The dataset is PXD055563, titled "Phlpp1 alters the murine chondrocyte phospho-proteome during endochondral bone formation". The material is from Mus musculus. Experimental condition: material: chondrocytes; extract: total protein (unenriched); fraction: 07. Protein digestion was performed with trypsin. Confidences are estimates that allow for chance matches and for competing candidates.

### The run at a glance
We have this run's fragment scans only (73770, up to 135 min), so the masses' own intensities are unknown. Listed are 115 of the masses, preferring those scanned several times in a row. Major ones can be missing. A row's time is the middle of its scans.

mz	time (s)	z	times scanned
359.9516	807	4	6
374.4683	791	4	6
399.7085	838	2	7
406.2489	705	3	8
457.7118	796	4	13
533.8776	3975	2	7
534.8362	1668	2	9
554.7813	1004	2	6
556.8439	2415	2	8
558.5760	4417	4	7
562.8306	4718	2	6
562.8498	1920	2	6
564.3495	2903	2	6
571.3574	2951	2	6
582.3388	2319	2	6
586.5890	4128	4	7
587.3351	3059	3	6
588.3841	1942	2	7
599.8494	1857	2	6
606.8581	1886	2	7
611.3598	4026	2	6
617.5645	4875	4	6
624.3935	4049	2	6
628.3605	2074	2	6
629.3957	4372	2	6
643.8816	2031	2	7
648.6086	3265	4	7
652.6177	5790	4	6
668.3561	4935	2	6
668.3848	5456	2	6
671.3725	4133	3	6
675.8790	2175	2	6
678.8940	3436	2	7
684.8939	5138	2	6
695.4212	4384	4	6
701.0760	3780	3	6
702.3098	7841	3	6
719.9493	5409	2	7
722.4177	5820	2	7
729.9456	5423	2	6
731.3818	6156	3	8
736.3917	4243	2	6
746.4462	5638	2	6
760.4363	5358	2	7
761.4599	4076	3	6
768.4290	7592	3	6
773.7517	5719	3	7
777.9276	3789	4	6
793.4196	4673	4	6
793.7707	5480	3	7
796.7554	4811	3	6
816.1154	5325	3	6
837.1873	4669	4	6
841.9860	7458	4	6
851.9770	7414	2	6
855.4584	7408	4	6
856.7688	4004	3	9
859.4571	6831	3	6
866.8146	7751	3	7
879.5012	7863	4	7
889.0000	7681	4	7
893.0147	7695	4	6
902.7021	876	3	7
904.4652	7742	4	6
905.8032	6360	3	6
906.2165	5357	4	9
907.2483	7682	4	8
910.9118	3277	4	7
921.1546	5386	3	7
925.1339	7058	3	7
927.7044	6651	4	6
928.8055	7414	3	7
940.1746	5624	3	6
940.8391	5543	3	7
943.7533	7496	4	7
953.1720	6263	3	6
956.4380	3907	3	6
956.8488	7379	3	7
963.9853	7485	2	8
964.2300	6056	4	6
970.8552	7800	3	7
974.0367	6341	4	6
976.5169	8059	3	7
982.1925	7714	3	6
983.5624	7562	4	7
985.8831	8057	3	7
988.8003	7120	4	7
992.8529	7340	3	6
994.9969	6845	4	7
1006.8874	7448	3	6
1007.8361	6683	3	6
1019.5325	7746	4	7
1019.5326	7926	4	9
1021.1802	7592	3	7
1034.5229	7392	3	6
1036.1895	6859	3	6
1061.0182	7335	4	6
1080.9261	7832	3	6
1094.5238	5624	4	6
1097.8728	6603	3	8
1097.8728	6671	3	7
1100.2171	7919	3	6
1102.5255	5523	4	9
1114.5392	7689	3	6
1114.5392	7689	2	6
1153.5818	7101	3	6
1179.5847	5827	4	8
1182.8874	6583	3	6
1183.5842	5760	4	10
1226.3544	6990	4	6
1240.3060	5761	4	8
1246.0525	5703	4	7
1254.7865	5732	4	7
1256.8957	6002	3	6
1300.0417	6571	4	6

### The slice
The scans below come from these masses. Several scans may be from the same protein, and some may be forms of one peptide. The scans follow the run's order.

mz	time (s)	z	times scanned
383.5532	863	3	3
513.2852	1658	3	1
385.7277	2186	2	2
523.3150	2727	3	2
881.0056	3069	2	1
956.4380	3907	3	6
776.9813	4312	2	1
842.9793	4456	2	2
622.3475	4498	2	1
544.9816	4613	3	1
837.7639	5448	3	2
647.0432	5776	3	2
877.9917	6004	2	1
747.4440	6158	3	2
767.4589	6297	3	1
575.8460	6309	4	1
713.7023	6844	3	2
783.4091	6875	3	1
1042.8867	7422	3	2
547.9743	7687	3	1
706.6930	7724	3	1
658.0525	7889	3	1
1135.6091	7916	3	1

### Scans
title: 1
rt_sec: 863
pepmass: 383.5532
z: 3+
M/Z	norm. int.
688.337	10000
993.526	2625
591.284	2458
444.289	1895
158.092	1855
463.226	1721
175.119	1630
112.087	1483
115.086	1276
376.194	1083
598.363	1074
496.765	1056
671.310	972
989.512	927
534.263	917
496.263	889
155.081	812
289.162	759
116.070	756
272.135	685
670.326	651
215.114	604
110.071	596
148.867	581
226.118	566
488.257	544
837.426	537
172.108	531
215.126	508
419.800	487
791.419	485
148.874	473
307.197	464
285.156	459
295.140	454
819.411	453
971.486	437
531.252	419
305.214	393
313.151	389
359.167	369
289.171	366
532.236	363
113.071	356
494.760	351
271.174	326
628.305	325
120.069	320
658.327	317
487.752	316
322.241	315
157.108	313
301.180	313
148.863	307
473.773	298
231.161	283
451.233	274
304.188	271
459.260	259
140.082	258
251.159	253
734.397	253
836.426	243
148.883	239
First choice: (tmtpro)-RPGASSGGR, probability 99%
Annotated peaks:
112.09: immonium R-NH3
155.08: int PG
157.11: y1-H2O
158.09: y1-NH3
175.12: y1
215.11: y2-NH3
226.12: int PGA
231.16: b1(2+)
271.17: b2-NH3(2+)
272.14: y3-NH3
289.16: y3
305.21: cleaved tag
313.15: int PGAS
359.17: y4-NH3
376.19: y4
459.26: b7(2+)
463.23: y5
534.26: y6
591.28: y7
598.36: b3-NH3
670.33: y8-H2O
671.31: y8-NH3
688.34: y8

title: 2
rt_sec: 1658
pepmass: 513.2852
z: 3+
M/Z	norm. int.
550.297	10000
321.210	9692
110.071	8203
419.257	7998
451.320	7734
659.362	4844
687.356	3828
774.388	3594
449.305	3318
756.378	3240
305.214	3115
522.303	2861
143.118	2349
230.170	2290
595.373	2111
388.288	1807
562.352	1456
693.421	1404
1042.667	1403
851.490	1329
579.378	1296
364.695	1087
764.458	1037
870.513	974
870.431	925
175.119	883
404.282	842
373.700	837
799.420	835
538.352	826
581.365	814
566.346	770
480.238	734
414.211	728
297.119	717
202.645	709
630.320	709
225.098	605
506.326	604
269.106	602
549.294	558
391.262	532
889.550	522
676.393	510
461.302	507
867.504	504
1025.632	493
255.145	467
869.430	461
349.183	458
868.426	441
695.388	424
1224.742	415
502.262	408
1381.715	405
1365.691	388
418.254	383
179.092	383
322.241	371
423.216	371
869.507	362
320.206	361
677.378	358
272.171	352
First choice: (tmtpro)-NMHSANQK(tmtpro), probability 99%
Annotated peaks:
110.07: immonium H
225.10: int HS
269.11: int MH
305.21: cleaved tag
391.26: a1
414.21: b5-H2O(2+)
419.26: b1
423.22: b5(2+)
451.32: y1
480.24: b6(2+)
522.30: a2
550.30: b2
562.35: y2-NH3
579.38: y2
659.36: a3
676.39: y3-NH3
687.36: b3
693.42: y3
756.38: b4-H2O
764.46: y4
774.39: b4
851.49: y5

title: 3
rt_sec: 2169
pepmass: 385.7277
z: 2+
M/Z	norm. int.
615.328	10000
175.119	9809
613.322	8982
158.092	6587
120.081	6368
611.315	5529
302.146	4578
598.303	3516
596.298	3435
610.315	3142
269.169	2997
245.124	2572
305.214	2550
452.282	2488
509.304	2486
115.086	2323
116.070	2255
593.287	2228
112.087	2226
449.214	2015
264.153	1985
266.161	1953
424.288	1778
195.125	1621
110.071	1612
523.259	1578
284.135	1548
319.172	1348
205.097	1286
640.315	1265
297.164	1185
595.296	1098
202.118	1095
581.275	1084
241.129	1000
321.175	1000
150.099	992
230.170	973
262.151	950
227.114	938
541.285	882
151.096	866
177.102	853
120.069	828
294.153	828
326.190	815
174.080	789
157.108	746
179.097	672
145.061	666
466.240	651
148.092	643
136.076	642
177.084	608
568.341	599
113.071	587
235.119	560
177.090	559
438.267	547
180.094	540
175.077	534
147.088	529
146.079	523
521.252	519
First choice: unknown

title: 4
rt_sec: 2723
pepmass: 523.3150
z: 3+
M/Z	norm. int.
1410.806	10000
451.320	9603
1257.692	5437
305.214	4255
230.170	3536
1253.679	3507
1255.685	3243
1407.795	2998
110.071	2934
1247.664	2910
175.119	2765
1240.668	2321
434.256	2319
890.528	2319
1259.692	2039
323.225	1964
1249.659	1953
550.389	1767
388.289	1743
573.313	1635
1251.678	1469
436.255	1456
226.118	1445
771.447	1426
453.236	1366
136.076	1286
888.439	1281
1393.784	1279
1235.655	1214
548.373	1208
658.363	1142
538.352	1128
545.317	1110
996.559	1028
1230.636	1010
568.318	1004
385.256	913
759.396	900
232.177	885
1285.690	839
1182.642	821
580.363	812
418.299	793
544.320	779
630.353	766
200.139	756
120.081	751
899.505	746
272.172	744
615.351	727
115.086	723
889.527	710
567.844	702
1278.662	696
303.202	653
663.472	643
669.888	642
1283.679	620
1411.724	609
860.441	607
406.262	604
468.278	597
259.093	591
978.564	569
First choice: (tmtpro)-EGREEIVK(tmtpro), probability 99%
Annotated peaks:
305.21: cleaved tag
406.26: a1
434.26: b1
451.32: y1
453.24: b5(2+)
550.39: y2
567.84: y7(2+)
630.35: b3-NH3
663.47: y3
759.40: b4-NH3
888.44: b5-NH3
Likely also present: (tmtpro)-MHPQIIQQNR [z=3] - y1 175.12, b2 573.31, y5 658.36, y6 771.45, y7 899.51, y8 996.56

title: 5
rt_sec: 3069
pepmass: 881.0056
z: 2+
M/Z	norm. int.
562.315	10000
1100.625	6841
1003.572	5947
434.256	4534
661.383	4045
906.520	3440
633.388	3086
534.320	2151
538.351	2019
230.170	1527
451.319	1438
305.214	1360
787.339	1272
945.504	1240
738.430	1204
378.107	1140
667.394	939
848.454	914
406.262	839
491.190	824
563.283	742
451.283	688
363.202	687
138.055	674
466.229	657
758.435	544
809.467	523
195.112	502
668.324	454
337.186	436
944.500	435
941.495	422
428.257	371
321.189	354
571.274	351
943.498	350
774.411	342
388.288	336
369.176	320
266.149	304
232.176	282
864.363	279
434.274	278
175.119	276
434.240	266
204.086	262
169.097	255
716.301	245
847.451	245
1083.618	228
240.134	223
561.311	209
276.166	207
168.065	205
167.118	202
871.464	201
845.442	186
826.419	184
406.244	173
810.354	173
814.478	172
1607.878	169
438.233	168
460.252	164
First choice: (tmtpro)-EQVPPPAAESK(tmtpro), probability 99%
Annotated peaks:
167.12: int PP-CO
169.10: int PA
195.11: int PP
240.13: int PAA
266.15: int PPA
305.21: cleaved tag
337.19: int PPAA
363.20: int PPPA
369.18: int PAAE
406.26: a1
434.24: int PPPAA
434.26: b1
451.32: y1
466.23: int PPAAE
534.32: a2
538.35: y2
562.32: b2
563.28: int PPPAAE
633.39: a3
661.38: b3
667.39: y3
738.43: y4
758.44: b4
809.47: y5
906.52: y6
1003.57: y7
1100.63: y8

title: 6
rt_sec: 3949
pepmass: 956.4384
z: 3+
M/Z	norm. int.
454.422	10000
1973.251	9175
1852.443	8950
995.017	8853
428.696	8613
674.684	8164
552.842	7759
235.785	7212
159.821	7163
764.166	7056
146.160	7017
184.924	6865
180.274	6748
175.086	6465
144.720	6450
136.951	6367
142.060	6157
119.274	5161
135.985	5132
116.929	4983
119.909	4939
First choice: no reliable match

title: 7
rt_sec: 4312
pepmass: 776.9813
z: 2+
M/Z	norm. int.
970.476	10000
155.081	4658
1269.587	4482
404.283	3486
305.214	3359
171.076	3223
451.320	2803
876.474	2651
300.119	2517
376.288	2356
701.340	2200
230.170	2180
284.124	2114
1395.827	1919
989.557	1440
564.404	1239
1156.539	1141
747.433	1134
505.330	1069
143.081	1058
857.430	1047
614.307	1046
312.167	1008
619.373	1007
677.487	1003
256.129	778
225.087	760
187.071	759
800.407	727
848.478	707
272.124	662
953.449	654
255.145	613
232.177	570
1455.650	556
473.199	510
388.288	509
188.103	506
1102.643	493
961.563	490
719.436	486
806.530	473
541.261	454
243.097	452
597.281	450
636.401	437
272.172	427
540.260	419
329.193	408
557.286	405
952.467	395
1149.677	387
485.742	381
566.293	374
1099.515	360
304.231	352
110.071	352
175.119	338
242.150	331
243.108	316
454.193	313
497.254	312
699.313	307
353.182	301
First choice: (tmtpro)-VTNQELLK(tmtpro), probability 99%
Annotated peaks:
305.21: cleaved tag
376.29: a1
404.28: b1
451.32: y1
473.20: int TNQE
505.33: b2
564.40: y2
619.37: b3
677.49: y3
719.44: a4
747.43: b4
806.53: y4
848.48: a5
876.47: b5
961.56: a6
989.56: b6
1102.64: b7
1149.68: y7

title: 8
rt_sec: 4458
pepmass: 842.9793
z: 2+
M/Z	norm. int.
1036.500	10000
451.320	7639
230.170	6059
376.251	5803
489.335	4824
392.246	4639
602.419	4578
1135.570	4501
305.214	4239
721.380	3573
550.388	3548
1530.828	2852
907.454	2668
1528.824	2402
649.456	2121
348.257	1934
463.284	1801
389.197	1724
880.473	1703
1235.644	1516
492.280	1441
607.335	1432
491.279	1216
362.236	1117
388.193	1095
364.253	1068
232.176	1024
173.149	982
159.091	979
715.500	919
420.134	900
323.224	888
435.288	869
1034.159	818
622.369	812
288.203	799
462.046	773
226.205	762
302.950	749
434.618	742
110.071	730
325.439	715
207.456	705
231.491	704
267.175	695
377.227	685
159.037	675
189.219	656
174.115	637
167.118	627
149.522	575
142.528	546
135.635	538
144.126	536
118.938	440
First choice: (tmtpro)-SAGSGGWEVVK(tmtpro), probability 99%
Annotated peaks:
159.09: immonium W
305.21: cleaved tag
364.25: a1
392.25: b1
435.29: a2
451.32: y1
463.28: b2
550.39: y2
607.34: b4
649.46: y3
721.38: b6
907.45: b7
1036.50: b8
1135.57: b9

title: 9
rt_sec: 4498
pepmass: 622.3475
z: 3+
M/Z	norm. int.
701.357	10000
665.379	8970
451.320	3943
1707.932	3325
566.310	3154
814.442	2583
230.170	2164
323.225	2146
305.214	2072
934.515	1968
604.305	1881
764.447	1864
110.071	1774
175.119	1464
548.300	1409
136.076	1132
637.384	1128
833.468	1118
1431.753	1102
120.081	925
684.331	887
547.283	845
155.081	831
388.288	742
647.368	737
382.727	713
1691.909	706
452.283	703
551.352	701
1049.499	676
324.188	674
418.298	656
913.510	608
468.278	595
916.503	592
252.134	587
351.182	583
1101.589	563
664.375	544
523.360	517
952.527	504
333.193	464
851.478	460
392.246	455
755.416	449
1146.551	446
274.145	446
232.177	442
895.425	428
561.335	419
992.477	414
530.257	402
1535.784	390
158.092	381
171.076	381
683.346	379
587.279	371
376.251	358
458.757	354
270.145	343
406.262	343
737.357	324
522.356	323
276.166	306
First choice: (tmtpro)-SSSVVSTVLPGPSSTR, probability 99%
Annotated peaks:
155.08: int PG
158.09: y1-NH3
175.12: y1
252.13: int PGP
274.15: y5(2+)
276.17: y2
305.21: cleaved tag
351.18: y7(2+)
392.25: b1
530.26: y5-NH3
547.28: y5
548.30: b3-H2O
566.31: b3
587.28: y6-NH3
604.31: y6
637.38: a4
647.37: b4-H2O
665.38: b4
683.35: y7-H2O
684.33: y7-NH3
701.36: y7
764.45: b5
814.44: y8
833.47: b6-H2O
851.48: b6
913.51: y9
934.52: b7-H2O
952.53: b7
1101.59: y11

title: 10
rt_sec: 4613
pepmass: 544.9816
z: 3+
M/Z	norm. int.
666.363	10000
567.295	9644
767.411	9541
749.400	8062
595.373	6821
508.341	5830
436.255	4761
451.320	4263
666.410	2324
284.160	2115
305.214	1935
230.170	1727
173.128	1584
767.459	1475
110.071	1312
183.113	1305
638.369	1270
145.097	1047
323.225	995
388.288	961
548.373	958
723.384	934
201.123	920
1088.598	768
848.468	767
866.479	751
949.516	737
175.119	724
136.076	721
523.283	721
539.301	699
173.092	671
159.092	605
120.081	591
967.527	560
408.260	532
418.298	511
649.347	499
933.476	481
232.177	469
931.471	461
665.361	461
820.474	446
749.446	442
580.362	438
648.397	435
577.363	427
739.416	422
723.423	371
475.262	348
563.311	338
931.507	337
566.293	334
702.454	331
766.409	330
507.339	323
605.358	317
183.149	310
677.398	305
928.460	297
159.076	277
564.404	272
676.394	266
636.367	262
First choice: (tmtpro)-MMVTVTASGK(tmtpro), probability 99%
Annotated peaks:
145.10: int TA-CO
159.08: int AS
173.09: int TA
173.13: int VT-CO
183.11: int VT-H2O
201.12: int VT
305.21: cleaved tag
408.26: a1
436.26: b1
451.32: y1
508.34: y2
539.30: precursor-NH3(3+)
567.30: b2
577.36: y3-H2O
595.37: y3
638.37: a3
648.40: y4-H2O
666.36: b3
666.41: y4
739.42: a4
749.40: b4-H2O
749.45: y5-H2O
767.41: b4
767.46: y5
848.47: b5-H2O
866.48: b5
949.52: b6-H2O
967.53: b6

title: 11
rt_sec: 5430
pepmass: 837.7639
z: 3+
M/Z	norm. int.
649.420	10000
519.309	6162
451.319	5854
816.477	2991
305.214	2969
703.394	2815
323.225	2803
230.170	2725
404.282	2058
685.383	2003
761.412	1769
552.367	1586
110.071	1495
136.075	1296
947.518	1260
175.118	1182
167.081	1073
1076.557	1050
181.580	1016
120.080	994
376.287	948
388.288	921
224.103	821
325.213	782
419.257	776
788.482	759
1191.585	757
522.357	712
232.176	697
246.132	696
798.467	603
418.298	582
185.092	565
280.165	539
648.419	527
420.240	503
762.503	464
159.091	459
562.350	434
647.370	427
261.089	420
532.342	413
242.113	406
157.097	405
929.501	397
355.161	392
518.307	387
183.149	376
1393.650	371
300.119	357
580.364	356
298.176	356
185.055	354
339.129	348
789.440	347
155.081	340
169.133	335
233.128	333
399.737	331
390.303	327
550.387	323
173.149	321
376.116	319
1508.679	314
First choice: (tmtpro)-VDPSLMEDSDDGPSLPTK(tmtpro), probability 99%
Annotated peaks:
155.08: int GP
157.10: int PS-CO
167.08: int PS-H2O
185.09: int PS
224.10: int GPS-H2O
242.11: int GPS
261.09: int ME
280.17: int PSL-H2O
298.18: int PSL
300.12: int DPS
305.21: cleaved tag
325.21: y3(2+)
376.12: int MED
376.29: a1
404.28: b1
451.32: y1
519.31: b2
552.37: y2
649.42: y3
685.38: b4-H2O
703.39: b4
762.50: y4
788.48: a5
798.47: b5-H2O
816.48: b5
929.50: b6-H2O
947.52: b6
1076.56: b7
1191.59: b8
1393.65: b10
1508.68: b11

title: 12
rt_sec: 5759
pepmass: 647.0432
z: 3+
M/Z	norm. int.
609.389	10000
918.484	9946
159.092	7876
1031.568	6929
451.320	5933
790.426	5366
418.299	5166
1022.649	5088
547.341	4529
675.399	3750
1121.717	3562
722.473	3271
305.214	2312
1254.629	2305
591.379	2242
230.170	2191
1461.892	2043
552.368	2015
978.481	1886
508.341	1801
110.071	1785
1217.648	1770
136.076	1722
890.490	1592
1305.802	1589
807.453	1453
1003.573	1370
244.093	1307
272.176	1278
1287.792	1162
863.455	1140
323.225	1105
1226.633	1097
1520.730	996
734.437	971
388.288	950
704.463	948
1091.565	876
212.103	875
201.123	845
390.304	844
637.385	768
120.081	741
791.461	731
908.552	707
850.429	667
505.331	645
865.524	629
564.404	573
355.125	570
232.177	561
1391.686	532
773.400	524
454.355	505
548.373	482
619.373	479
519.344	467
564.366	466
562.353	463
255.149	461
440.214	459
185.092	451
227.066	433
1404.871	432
First choice: (tmtpro)-LEQDQLWIGTK(tmtpro), probability 99%
Annotated peaks:
159.09: immonium W
244.09: int QD
305.21: cleaved tag
390.30: a1
418.30: b1
451.32: y1
519.34: a2
547.34: b2
552.37: y2
591.38: y3-H2O
609.39: y3
675.40: b3
704.46: y4-H2O
722.47: y4
773.40: b4-NH3
790.43: b4
890.49: a5
908.55: y5
918.48: b5
1003.57: a6
1031.57: b6
1217.65: b7

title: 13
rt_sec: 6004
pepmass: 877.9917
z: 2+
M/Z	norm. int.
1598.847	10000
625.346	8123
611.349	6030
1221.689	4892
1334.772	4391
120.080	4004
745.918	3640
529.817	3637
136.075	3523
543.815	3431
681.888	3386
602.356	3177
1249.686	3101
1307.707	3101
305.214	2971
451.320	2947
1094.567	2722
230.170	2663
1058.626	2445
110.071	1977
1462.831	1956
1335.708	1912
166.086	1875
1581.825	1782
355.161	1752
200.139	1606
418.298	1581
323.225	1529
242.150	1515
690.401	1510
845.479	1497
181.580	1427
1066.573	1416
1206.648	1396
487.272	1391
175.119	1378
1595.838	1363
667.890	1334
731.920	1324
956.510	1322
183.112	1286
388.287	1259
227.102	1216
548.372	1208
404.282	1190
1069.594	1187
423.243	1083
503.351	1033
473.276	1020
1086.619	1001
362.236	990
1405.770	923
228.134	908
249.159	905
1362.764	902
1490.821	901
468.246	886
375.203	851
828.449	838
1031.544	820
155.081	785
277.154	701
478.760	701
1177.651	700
First choice: (tmtpro)-GTRPEQLYIQVF, probability 99%
Annotated peaks:
120.08: immonium F
136.08: immonium Y
166.09: y1
305.21: cleaved tag
355.16: int PEQ
362.24: b1
375.20: y3-H2O
468.25: int PEQL
478.76: b6-NH3(2+)
487.27: b6(2+)
543.82: b7(2+)
602.36: b3-NH3
625.35: b8(2+)
681.89: b9(2+)
745.92: b10(2+)
828.45: b5-NH3
845.48: b5
956.51: b6-NH3
1058.63: a7
1069.59: b7-NH3
1086.62: b7
1221.69: a8
1249.69: b8
1334.77: a9
1362.76: b9
1462.83: a10
1490.82: b10

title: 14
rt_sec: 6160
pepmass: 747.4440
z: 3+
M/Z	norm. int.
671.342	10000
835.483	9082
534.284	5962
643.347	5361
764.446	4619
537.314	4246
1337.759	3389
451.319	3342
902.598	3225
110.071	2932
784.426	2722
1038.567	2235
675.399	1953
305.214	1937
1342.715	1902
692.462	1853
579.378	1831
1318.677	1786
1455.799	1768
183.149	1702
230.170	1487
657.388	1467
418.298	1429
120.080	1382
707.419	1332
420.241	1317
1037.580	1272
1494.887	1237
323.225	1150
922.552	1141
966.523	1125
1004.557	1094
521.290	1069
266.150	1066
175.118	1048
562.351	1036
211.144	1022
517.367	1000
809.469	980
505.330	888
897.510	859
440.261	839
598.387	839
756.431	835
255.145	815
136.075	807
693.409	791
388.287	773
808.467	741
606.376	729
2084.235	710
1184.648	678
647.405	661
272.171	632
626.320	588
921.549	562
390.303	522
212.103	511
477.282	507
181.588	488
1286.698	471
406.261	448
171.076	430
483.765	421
First choice: (tmtpro)-TVTSAAMTSALPIIQK(tmtpro), probability 99%
Annotated peaks:
305.21: cleaved tag
406.26: b1
451.32: y1
505.33: b2
562.35: y2-NH3
579.38: y2
606.38: b3
675.40: b4-H2O
692.46: y3
693.41: b4
764.45: b5
809.47: y13-NH3(2+)
835.48: b6
902.60: y5
966.52: b7
Likely also present: (tmtpro)-DNHLLGTFDLTGIPPAPR [z=3] - y1 175.12, y2 272.17, y4 440.26, b2 534.28, y5 537.31, b3 671.34, y7 707.42, b4 784.43, y8 808.47, b5 897.51, y9 921.55

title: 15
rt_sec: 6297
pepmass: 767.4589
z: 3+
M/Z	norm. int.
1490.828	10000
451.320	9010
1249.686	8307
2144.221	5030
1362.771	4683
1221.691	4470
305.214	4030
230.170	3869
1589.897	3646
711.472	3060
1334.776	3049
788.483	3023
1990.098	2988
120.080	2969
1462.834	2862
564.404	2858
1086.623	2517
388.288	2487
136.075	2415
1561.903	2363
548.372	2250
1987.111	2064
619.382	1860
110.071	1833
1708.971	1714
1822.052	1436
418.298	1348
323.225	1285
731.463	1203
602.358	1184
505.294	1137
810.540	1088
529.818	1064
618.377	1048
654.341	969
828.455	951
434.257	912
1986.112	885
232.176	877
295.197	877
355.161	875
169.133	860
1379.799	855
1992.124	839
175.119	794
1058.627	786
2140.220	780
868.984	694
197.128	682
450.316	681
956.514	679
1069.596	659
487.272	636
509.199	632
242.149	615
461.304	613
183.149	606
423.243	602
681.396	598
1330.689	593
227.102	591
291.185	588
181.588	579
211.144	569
Against scan 13, the neutral mass is about 545.39 Da heavier. The peaks in common include scan 13's b6(2+), b7, b8, b9 and b10. Moved by the same mass: scan 13's y1 to 711.47 (y3 here).
First choice: (tmtpro)-GTRPEQLYIQVFLK(tmtpro), probability 99%
Annotated peaks:
120.08: immonium F
136.08: immonium Y
227.10: int PE
242.15: int QL
305.21: cleaved tag
355.16: int PEQ
423.24: b5(2+)
451.32: y1
487.27: b6(2+)
564.40: y2
602.36: b3-NH3
619.38: b3
711.47: y3
810.54: y4
828.46: b5-NH3
868.98: b12(2+)
956.51: b6-NH3
1058.63: a7
1069.60: b7-NH3
1086.62: b7
1221.69: a8
1249.69: b8
1334.78: a9
1362.77: b9
1462.83: a10
1490.83: b10
1561.90: a11
1589.90: b11

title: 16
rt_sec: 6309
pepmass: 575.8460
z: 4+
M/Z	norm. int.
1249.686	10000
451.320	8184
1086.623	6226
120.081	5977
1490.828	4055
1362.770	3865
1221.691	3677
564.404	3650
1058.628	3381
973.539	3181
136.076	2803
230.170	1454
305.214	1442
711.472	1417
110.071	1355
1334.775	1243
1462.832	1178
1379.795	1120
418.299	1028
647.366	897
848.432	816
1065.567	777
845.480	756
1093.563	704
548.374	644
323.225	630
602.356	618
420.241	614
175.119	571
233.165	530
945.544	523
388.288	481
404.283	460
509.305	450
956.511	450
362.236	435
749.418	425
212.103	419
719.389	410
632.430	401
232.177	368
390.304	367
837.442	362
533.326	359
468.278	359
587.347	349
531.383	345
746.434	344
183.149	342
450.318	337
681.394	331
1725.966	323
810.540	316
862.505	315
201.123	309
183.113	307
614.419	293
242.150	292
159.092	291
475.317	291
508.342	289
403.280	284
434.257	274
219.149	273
Same neutral mass as scan 15, in a different charge state and at about the same time. Shared peaks include that scan's b7, b8, b9, b10, y1, y2, y3 and y4.
First choice: (tmtpro)-GTRPEQLYIQVFLK(tmtpro), probability 99%
Annotated peaks:
120.08: immonium F
136.08: immonium Y
242.15: int QL
305.21: cleaved tag
362.24: b1
451.32: y1
564.40: y2
602.36: b3-NH3
711.47: y3
810.54: y4
845.48: b5
945.54: a6
956.51: b6-NH3
973.54: b6
1058.63: a7
1086.62: b7
1221.69: a8
1249.69: b8
1334.78: a9
1362.77: b9
1462.83: a10
1490.83: b10

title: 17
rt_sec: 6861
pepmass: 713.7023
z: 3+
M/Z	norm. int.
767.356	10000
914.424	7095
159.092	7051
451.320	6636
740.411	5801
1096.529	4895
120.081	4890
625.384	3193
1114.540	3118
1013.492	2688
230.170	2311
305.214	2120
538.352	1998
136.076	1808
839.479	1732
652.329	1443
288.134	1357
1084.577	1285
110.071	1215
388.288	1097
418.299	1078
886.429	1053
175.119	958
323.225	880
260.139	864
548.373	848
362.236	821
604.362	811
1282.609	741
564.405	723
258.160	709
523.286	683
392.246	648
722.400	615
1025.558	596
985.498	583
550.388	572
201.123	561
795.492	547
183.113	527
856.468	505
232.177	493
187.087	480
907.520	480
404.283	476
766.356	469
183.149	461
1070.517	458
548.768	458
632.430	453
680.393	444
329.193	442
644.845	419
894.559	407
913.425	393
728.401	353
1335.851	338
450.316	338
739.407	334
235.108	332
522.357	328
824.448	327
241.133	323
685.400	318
First choice: (tmtpro)-SMEDFVTWVDSSK(tmtpro), probability 99%
Annotated peaks:
120.08: immonium F
159.09: immonium W
183.11: int VT-H2O
201.12: int VT
260.14: int TW-CO
288.13: int TW
305.21: cleaved tag
392.25: b1
451.32: y1
523.29: b2
538.35: y2
625.38: y3
652.33: b3
722.40: y4-H2O
740.41: y4
767.36: b4
839.48: y5
886.43: a5
914.42: b5
985.50: a6
1013.49: b6
1025.56: y6
1096.53: b7-H2O
1114.54: b7
1282.61: b8-H2O

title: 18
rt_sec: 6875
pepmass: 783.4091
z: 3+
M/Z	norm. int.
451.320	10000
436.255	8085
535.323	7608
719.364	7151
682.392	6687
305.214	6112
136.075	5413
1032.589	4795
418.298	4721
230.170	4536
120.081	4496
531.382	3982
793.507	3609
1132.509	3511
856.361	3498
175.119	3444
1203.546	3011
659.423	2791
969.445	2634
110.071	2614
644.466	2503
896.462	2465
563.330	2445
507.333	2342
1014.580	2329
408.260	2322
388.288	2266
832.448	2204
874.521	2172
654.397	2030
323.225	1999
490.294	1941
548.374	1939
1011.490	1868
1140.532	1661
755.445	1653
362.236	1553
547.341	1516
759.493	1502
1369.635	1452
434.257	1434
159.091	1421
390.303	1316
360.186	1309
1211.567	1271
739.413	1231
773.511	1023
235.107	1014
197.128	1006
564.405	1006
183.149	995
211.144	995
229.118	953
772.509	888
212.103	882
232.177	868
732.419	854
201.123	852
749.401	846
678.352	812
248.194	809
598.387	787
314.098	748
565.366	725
First choice: (tmtpro)-ILLDDTGLAYIC(cam)QTYER, probability 99%
Annotated peaks:
136.08: immonium Y
175.12: y1
305.21: cleaved tag
390.30: a1
418.30: b1
531.38: b2
644.47: b3
759.49: b4
856.36: y6
874.52: b5
969.45: y7
1014.58: b7-H2O
1032.59: b7
1132.51: y8
1203.55: y9

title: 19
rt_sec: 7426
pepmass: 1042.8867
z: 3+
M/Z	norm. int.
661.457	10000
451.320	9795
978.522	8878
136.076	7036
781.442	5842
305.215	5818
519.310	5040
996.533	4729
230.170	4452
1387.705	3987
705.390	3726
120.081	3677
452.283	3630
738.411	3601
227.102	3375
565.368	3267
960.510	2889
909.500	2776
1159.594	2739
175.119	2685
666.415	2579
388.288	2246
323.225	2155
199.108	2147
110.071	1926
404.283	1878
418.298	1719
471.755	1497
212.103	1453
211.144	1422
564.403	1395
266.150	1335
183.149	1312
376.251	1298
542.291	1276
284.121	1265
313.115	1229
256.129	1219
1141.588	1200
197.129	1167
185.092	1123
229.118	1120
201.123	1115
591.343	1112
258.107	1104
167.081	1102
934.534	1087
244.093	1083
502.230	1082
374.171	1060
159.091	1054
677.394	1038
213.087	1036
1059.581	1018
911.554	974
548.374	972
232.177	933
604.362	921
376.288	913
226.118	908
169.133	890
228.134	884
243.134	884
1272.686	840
First choice: (tmtpro)-FLTDQSYIDVLPEFQDSYPIK(tmtpro), probability 99%
Annotated peaks:
120.08: immonium F
136.08: immonium Y
183.15: int LP-CO
199.11: int PE-CO
201.12: int ID-CO
211.14: int LP
227.10: int PE
229.12: int ID
244.09: int DQ
305.22: cleaved tag
374.17: int PEF
451.32: y1
452.28: b1
502.23: int PEFQ
564.40: y2
565.37: b2
661.46: y3
666.42: b3
781.44: b4
909.50: b5
911.55: y5
978.52: b6-H2O
996.53: b6
1141.59: b7-H2O
1159.59: b7
1272.69: b8
1387.71: b9

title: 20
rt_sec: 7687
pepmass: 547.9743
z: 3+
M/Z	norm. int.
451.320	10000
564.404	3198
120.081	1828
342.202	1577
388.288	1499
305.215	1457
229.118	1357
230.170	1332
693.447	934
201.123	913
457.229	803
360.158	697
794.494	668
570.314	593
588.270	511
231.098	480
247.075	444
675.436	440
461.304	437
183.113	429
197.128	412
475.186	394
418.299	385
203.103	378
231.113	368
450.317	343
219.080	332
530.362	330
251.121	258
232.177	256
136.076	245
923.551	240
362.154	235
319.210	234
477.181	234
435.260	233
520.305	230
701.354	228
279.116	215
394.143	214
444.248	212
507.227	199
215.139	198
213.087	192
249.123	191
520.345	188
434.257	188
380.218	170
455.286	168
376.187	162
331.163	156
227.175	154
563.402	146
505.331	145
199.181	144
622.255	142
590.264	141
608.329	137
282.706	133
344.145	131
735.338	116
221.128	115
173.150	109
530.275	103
First choice: LDILDMFTEIK(tmtpro), probability 99%
Annotated peaks:
120.08: immonium F
199.18: int IL-CO
201.12: a2
203.10: int TE-CO
213.09: int TE-H2O
219.08: int DM-CO
221.13: int FT-CO
227.18: int IL
229.12: b2
231.10: int TE
231.11: int FT-H2O
247.08: int DM
249.12: int FT
251.12: int MF-CO
279.12: int MF
282.71: y2(2+)
305.22: cleaved tag
342.20: b3
360.16: int LDM
394.14: int DMF
451.32: y1
455.29: b4
457.23: int DILD
507.23: int LDMF
564.40: y2
570.31: b5
675.44: y3-H2O
693.45: y3
701.35: b6
794.49: y4
923.55: y5-H2O

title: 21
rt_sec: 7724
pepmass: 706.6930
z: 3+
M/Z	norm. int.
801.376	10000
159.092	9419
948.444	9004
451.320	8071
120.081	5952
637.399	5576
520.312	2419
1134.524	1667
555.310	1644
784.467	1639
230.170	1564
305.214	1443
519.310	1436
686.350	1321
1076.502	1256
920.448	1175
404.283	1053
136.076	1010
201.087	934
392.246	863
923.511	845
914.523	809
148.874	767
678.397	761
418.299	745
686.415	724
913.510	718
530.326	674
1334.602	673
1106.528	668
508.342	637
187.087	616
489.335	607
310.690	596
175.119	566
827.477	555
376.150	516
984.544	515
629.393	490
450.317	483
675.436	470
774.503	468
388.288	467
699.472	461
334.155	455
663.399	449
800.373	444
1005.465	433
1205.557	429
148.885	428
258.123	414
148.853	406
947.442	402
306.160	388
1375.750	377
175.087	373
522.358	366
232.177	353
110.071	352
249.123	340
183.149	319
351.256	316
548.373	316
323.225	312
First choice: (tmtpro)-SYMDFWAEFWK(tmtpro), probability 99%
Annotated peaks:
120.08: immonium F
136.08: immonium Y
159.09: immonium W
201.09: int AE
258.12: int WA
305.21: cleaved tag
306.16: int FW-CO
310.69: y2-NH3(2+)
334.16: int FW
392.25: b1
451.32: y1
555.31: b2
637.40: y2
686.35: b3
784.47: y3
801.38: b4
913.51: y4
920.45: a5
948.44: b5
984.54: y5
1106.53: a6
1134.52: b6
1205.56: b7
1334.60: b8

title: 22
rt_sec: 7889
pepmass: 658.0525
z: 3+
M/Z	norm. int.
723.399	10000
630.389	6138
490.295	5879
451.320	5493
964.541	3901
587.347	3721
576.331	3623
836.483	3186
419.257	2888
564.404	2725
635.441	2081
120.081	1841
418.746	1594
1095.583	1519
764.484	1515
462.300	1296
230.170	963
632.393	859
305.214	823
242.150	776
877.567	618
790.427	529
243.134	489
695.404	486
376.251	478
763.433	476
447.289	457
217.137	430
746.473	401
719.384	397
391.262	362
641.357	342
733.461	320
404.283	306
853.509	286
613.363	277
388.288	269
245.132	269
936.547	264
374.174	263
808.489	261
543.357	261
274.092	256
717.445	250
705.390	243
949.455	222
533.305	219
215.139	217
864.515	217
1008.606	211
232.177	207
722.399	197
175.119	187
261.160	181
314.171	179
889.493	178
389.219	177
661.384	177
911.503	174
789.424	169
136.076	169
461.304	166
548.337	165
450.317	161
First choice: (tmtpro)-AAEFLQMLEAIK(tmtpro), probability 99%
Annotated peaks:
120.08: immonium F
215.14: int LE-CO
217.14: int ML-CO
242.15: int LQ
243.13: int LE
245.13: int ML
261.16: int FL
305.21: cleaved tag
314.17: int LEA
374.17: int MLE
376.25: b1
389.22: int FLQ
447.29: b2
451.32: y1
548.34: a3
564.40: y2
576.33: b3
635.44: y3
695.40: a4
705.39: b4-H2O
723.40: b4
746.47: y4-H2O
763.43: y10(2+)
764.48: y4
808.49: a5
836.48: b5
877.57: y5
936.55: a6
964.54: b6
1008.61: y6
1095.58: b7

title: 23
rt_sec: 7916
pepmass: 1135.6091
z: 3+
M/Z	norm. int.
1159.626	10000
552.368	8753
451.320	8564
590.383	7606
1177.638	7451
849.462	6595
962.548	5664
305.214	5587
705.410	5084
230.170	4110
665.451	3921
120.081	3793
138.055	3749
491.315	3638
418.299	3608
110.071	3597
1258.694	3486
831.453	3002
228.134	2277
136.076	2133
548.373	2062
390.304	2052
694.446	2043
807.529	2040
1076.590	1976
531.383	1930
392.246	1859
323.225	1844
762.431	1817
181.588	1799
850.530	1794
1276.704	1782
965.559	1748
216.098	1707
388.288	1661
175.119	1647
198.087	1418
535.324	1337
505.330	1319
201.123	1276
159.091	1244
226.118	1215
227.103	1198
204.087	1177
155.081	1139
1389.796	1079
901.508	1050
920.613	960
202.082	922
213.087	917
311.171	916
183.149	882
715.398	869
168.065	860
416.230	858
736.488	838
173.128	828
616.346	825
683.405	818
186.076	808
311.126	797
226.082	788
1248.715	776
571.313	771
First choice: (tmtpro)-SVVN(deam)GSINTVLGMVQFMNSGVDNAITK(tmtpro), probability 99%
Annotated peaks:
120.08: immonium F
173.13: int SI-CO
198.09: int NT-H2O
201.12: int SI
202.08: int NS
216.10: int NT
228.13: int IN
305.21: cleaved tag
392.25: b1
451.32: y1
491.32: b2
552.37: y2
590.38: b3
665.45: y3
705.41: b4
736.49: y4
762.43: b5
831.45: b6-H2O
849.46: b6
850.53: y5
962.55: b7
965.56: y6
1076.59: b8
1159.63: b9-H2O
1177.64: b9
1248.72: a10
1258.69: b10-H2O
1276.70: b10
1389.80: b11

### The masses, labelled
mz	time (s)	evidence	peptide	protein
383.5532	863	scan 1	(tmtpro)-RPGASSGGR	Tmem214
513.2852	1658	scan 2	(tmtpro)-NMHSANQK(tmtpro)	Plin2
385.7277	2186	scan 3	unlabelled	-
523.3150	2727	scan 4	(tmtpro)-EGREEIVK(tmtpro)	Aacs
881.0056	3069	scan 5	(tmtpro)-EQVPPPAAESK(tmtpro)	Tmem214
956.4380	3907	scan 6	unlabelled	-
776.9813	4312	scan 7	(tmtpro)-VTNQELLK(tmtpro)	Tmem214
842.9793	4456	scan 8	(tmtpro)-SAGSGGWEVVK(tmtpro)	Tmem214
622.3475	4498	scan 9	(tmtpro)-SSSVVSTVLPGPSSTR	Sec24b
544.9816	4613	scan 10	(tmtpro)-MMVTVTASGK(tmtpro)	Emc1
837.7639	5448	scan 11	(tmtpro)-VDPSLMEDSDDGPSLPTK(tmtpro)	Rer1
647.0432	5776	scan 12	(tmtpro)-LEQDQLWIGTK(tmtpro)	Ubfd1
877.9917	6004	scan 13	(tmtpro)-GTRPEQLYIQVF	Emc1
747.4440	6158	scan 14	(tmtpro)-TVTSAAMTSALPIIQK(tmtpro)	Plin2
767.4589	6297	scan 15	(tmtpro)-GTRPEQLYIQVFLK(tmtpro)	Emc1
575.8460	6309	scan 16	(tmtpro)-GTRPEQLYIQVFLK(tmtpro)	Emc1
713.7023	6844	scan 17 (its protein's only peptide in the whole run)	(tmtpro)-SMEDFVTWVDSSK(tmtpro)	Imp3 (rests on one peptide)
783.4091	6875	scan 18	(tmtpro)-ILLDDTGLAYIC(cam)QTYER	Cnot9
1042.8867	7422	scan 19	(tmtpro)-FLTDQSYIDVLPEFQDSYPIK(tmtpro)	Met
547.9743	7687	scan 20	LDILDMFTEIK(tmtpro)	Adss2
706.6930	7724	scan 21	(tmtpro)-SYMDFWAEFWK(tmtpro)	Aacs
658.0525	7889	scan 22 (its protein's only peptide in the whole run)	(tmtpro)-AAEFLQMLEAIK(tmtpro)	Znf131 (rests on one peptide)
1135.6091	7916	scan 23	(tmtpro)-SVVN(deam)GSINTVLGMVQFMNSGVDNAITK(tmtpro)	Plin2

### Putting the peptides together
- Scans 1, 5, 7 and 8: 4 peptides of Transmembrane protein 214 (Tmem214, Q8BM55). These scans cover residues 5-15, 19-27, 74-84 and 445-452 of its 687 residues.
- Scans 2, 14 and 23: 3 peptides of Perilipin-2 (Plin2, P43883). These scans cover residues 56-71, 154-180 and 264-271 of its 425 residues.
- Scans 4 and 21: 2 peptides of Acetoacetyl-CoA synthetase (Aacs, Q9D2R0). These scans cover residues 57-67 and 121-128 of its 672 residues.
- Scans 10, 13, 15 and 16: 3 peptides of ER membrane protein complex subunit 1 (Emc1, Q8C7X2). These scans cover residues 400-413 and 539-548 of its 997 residues.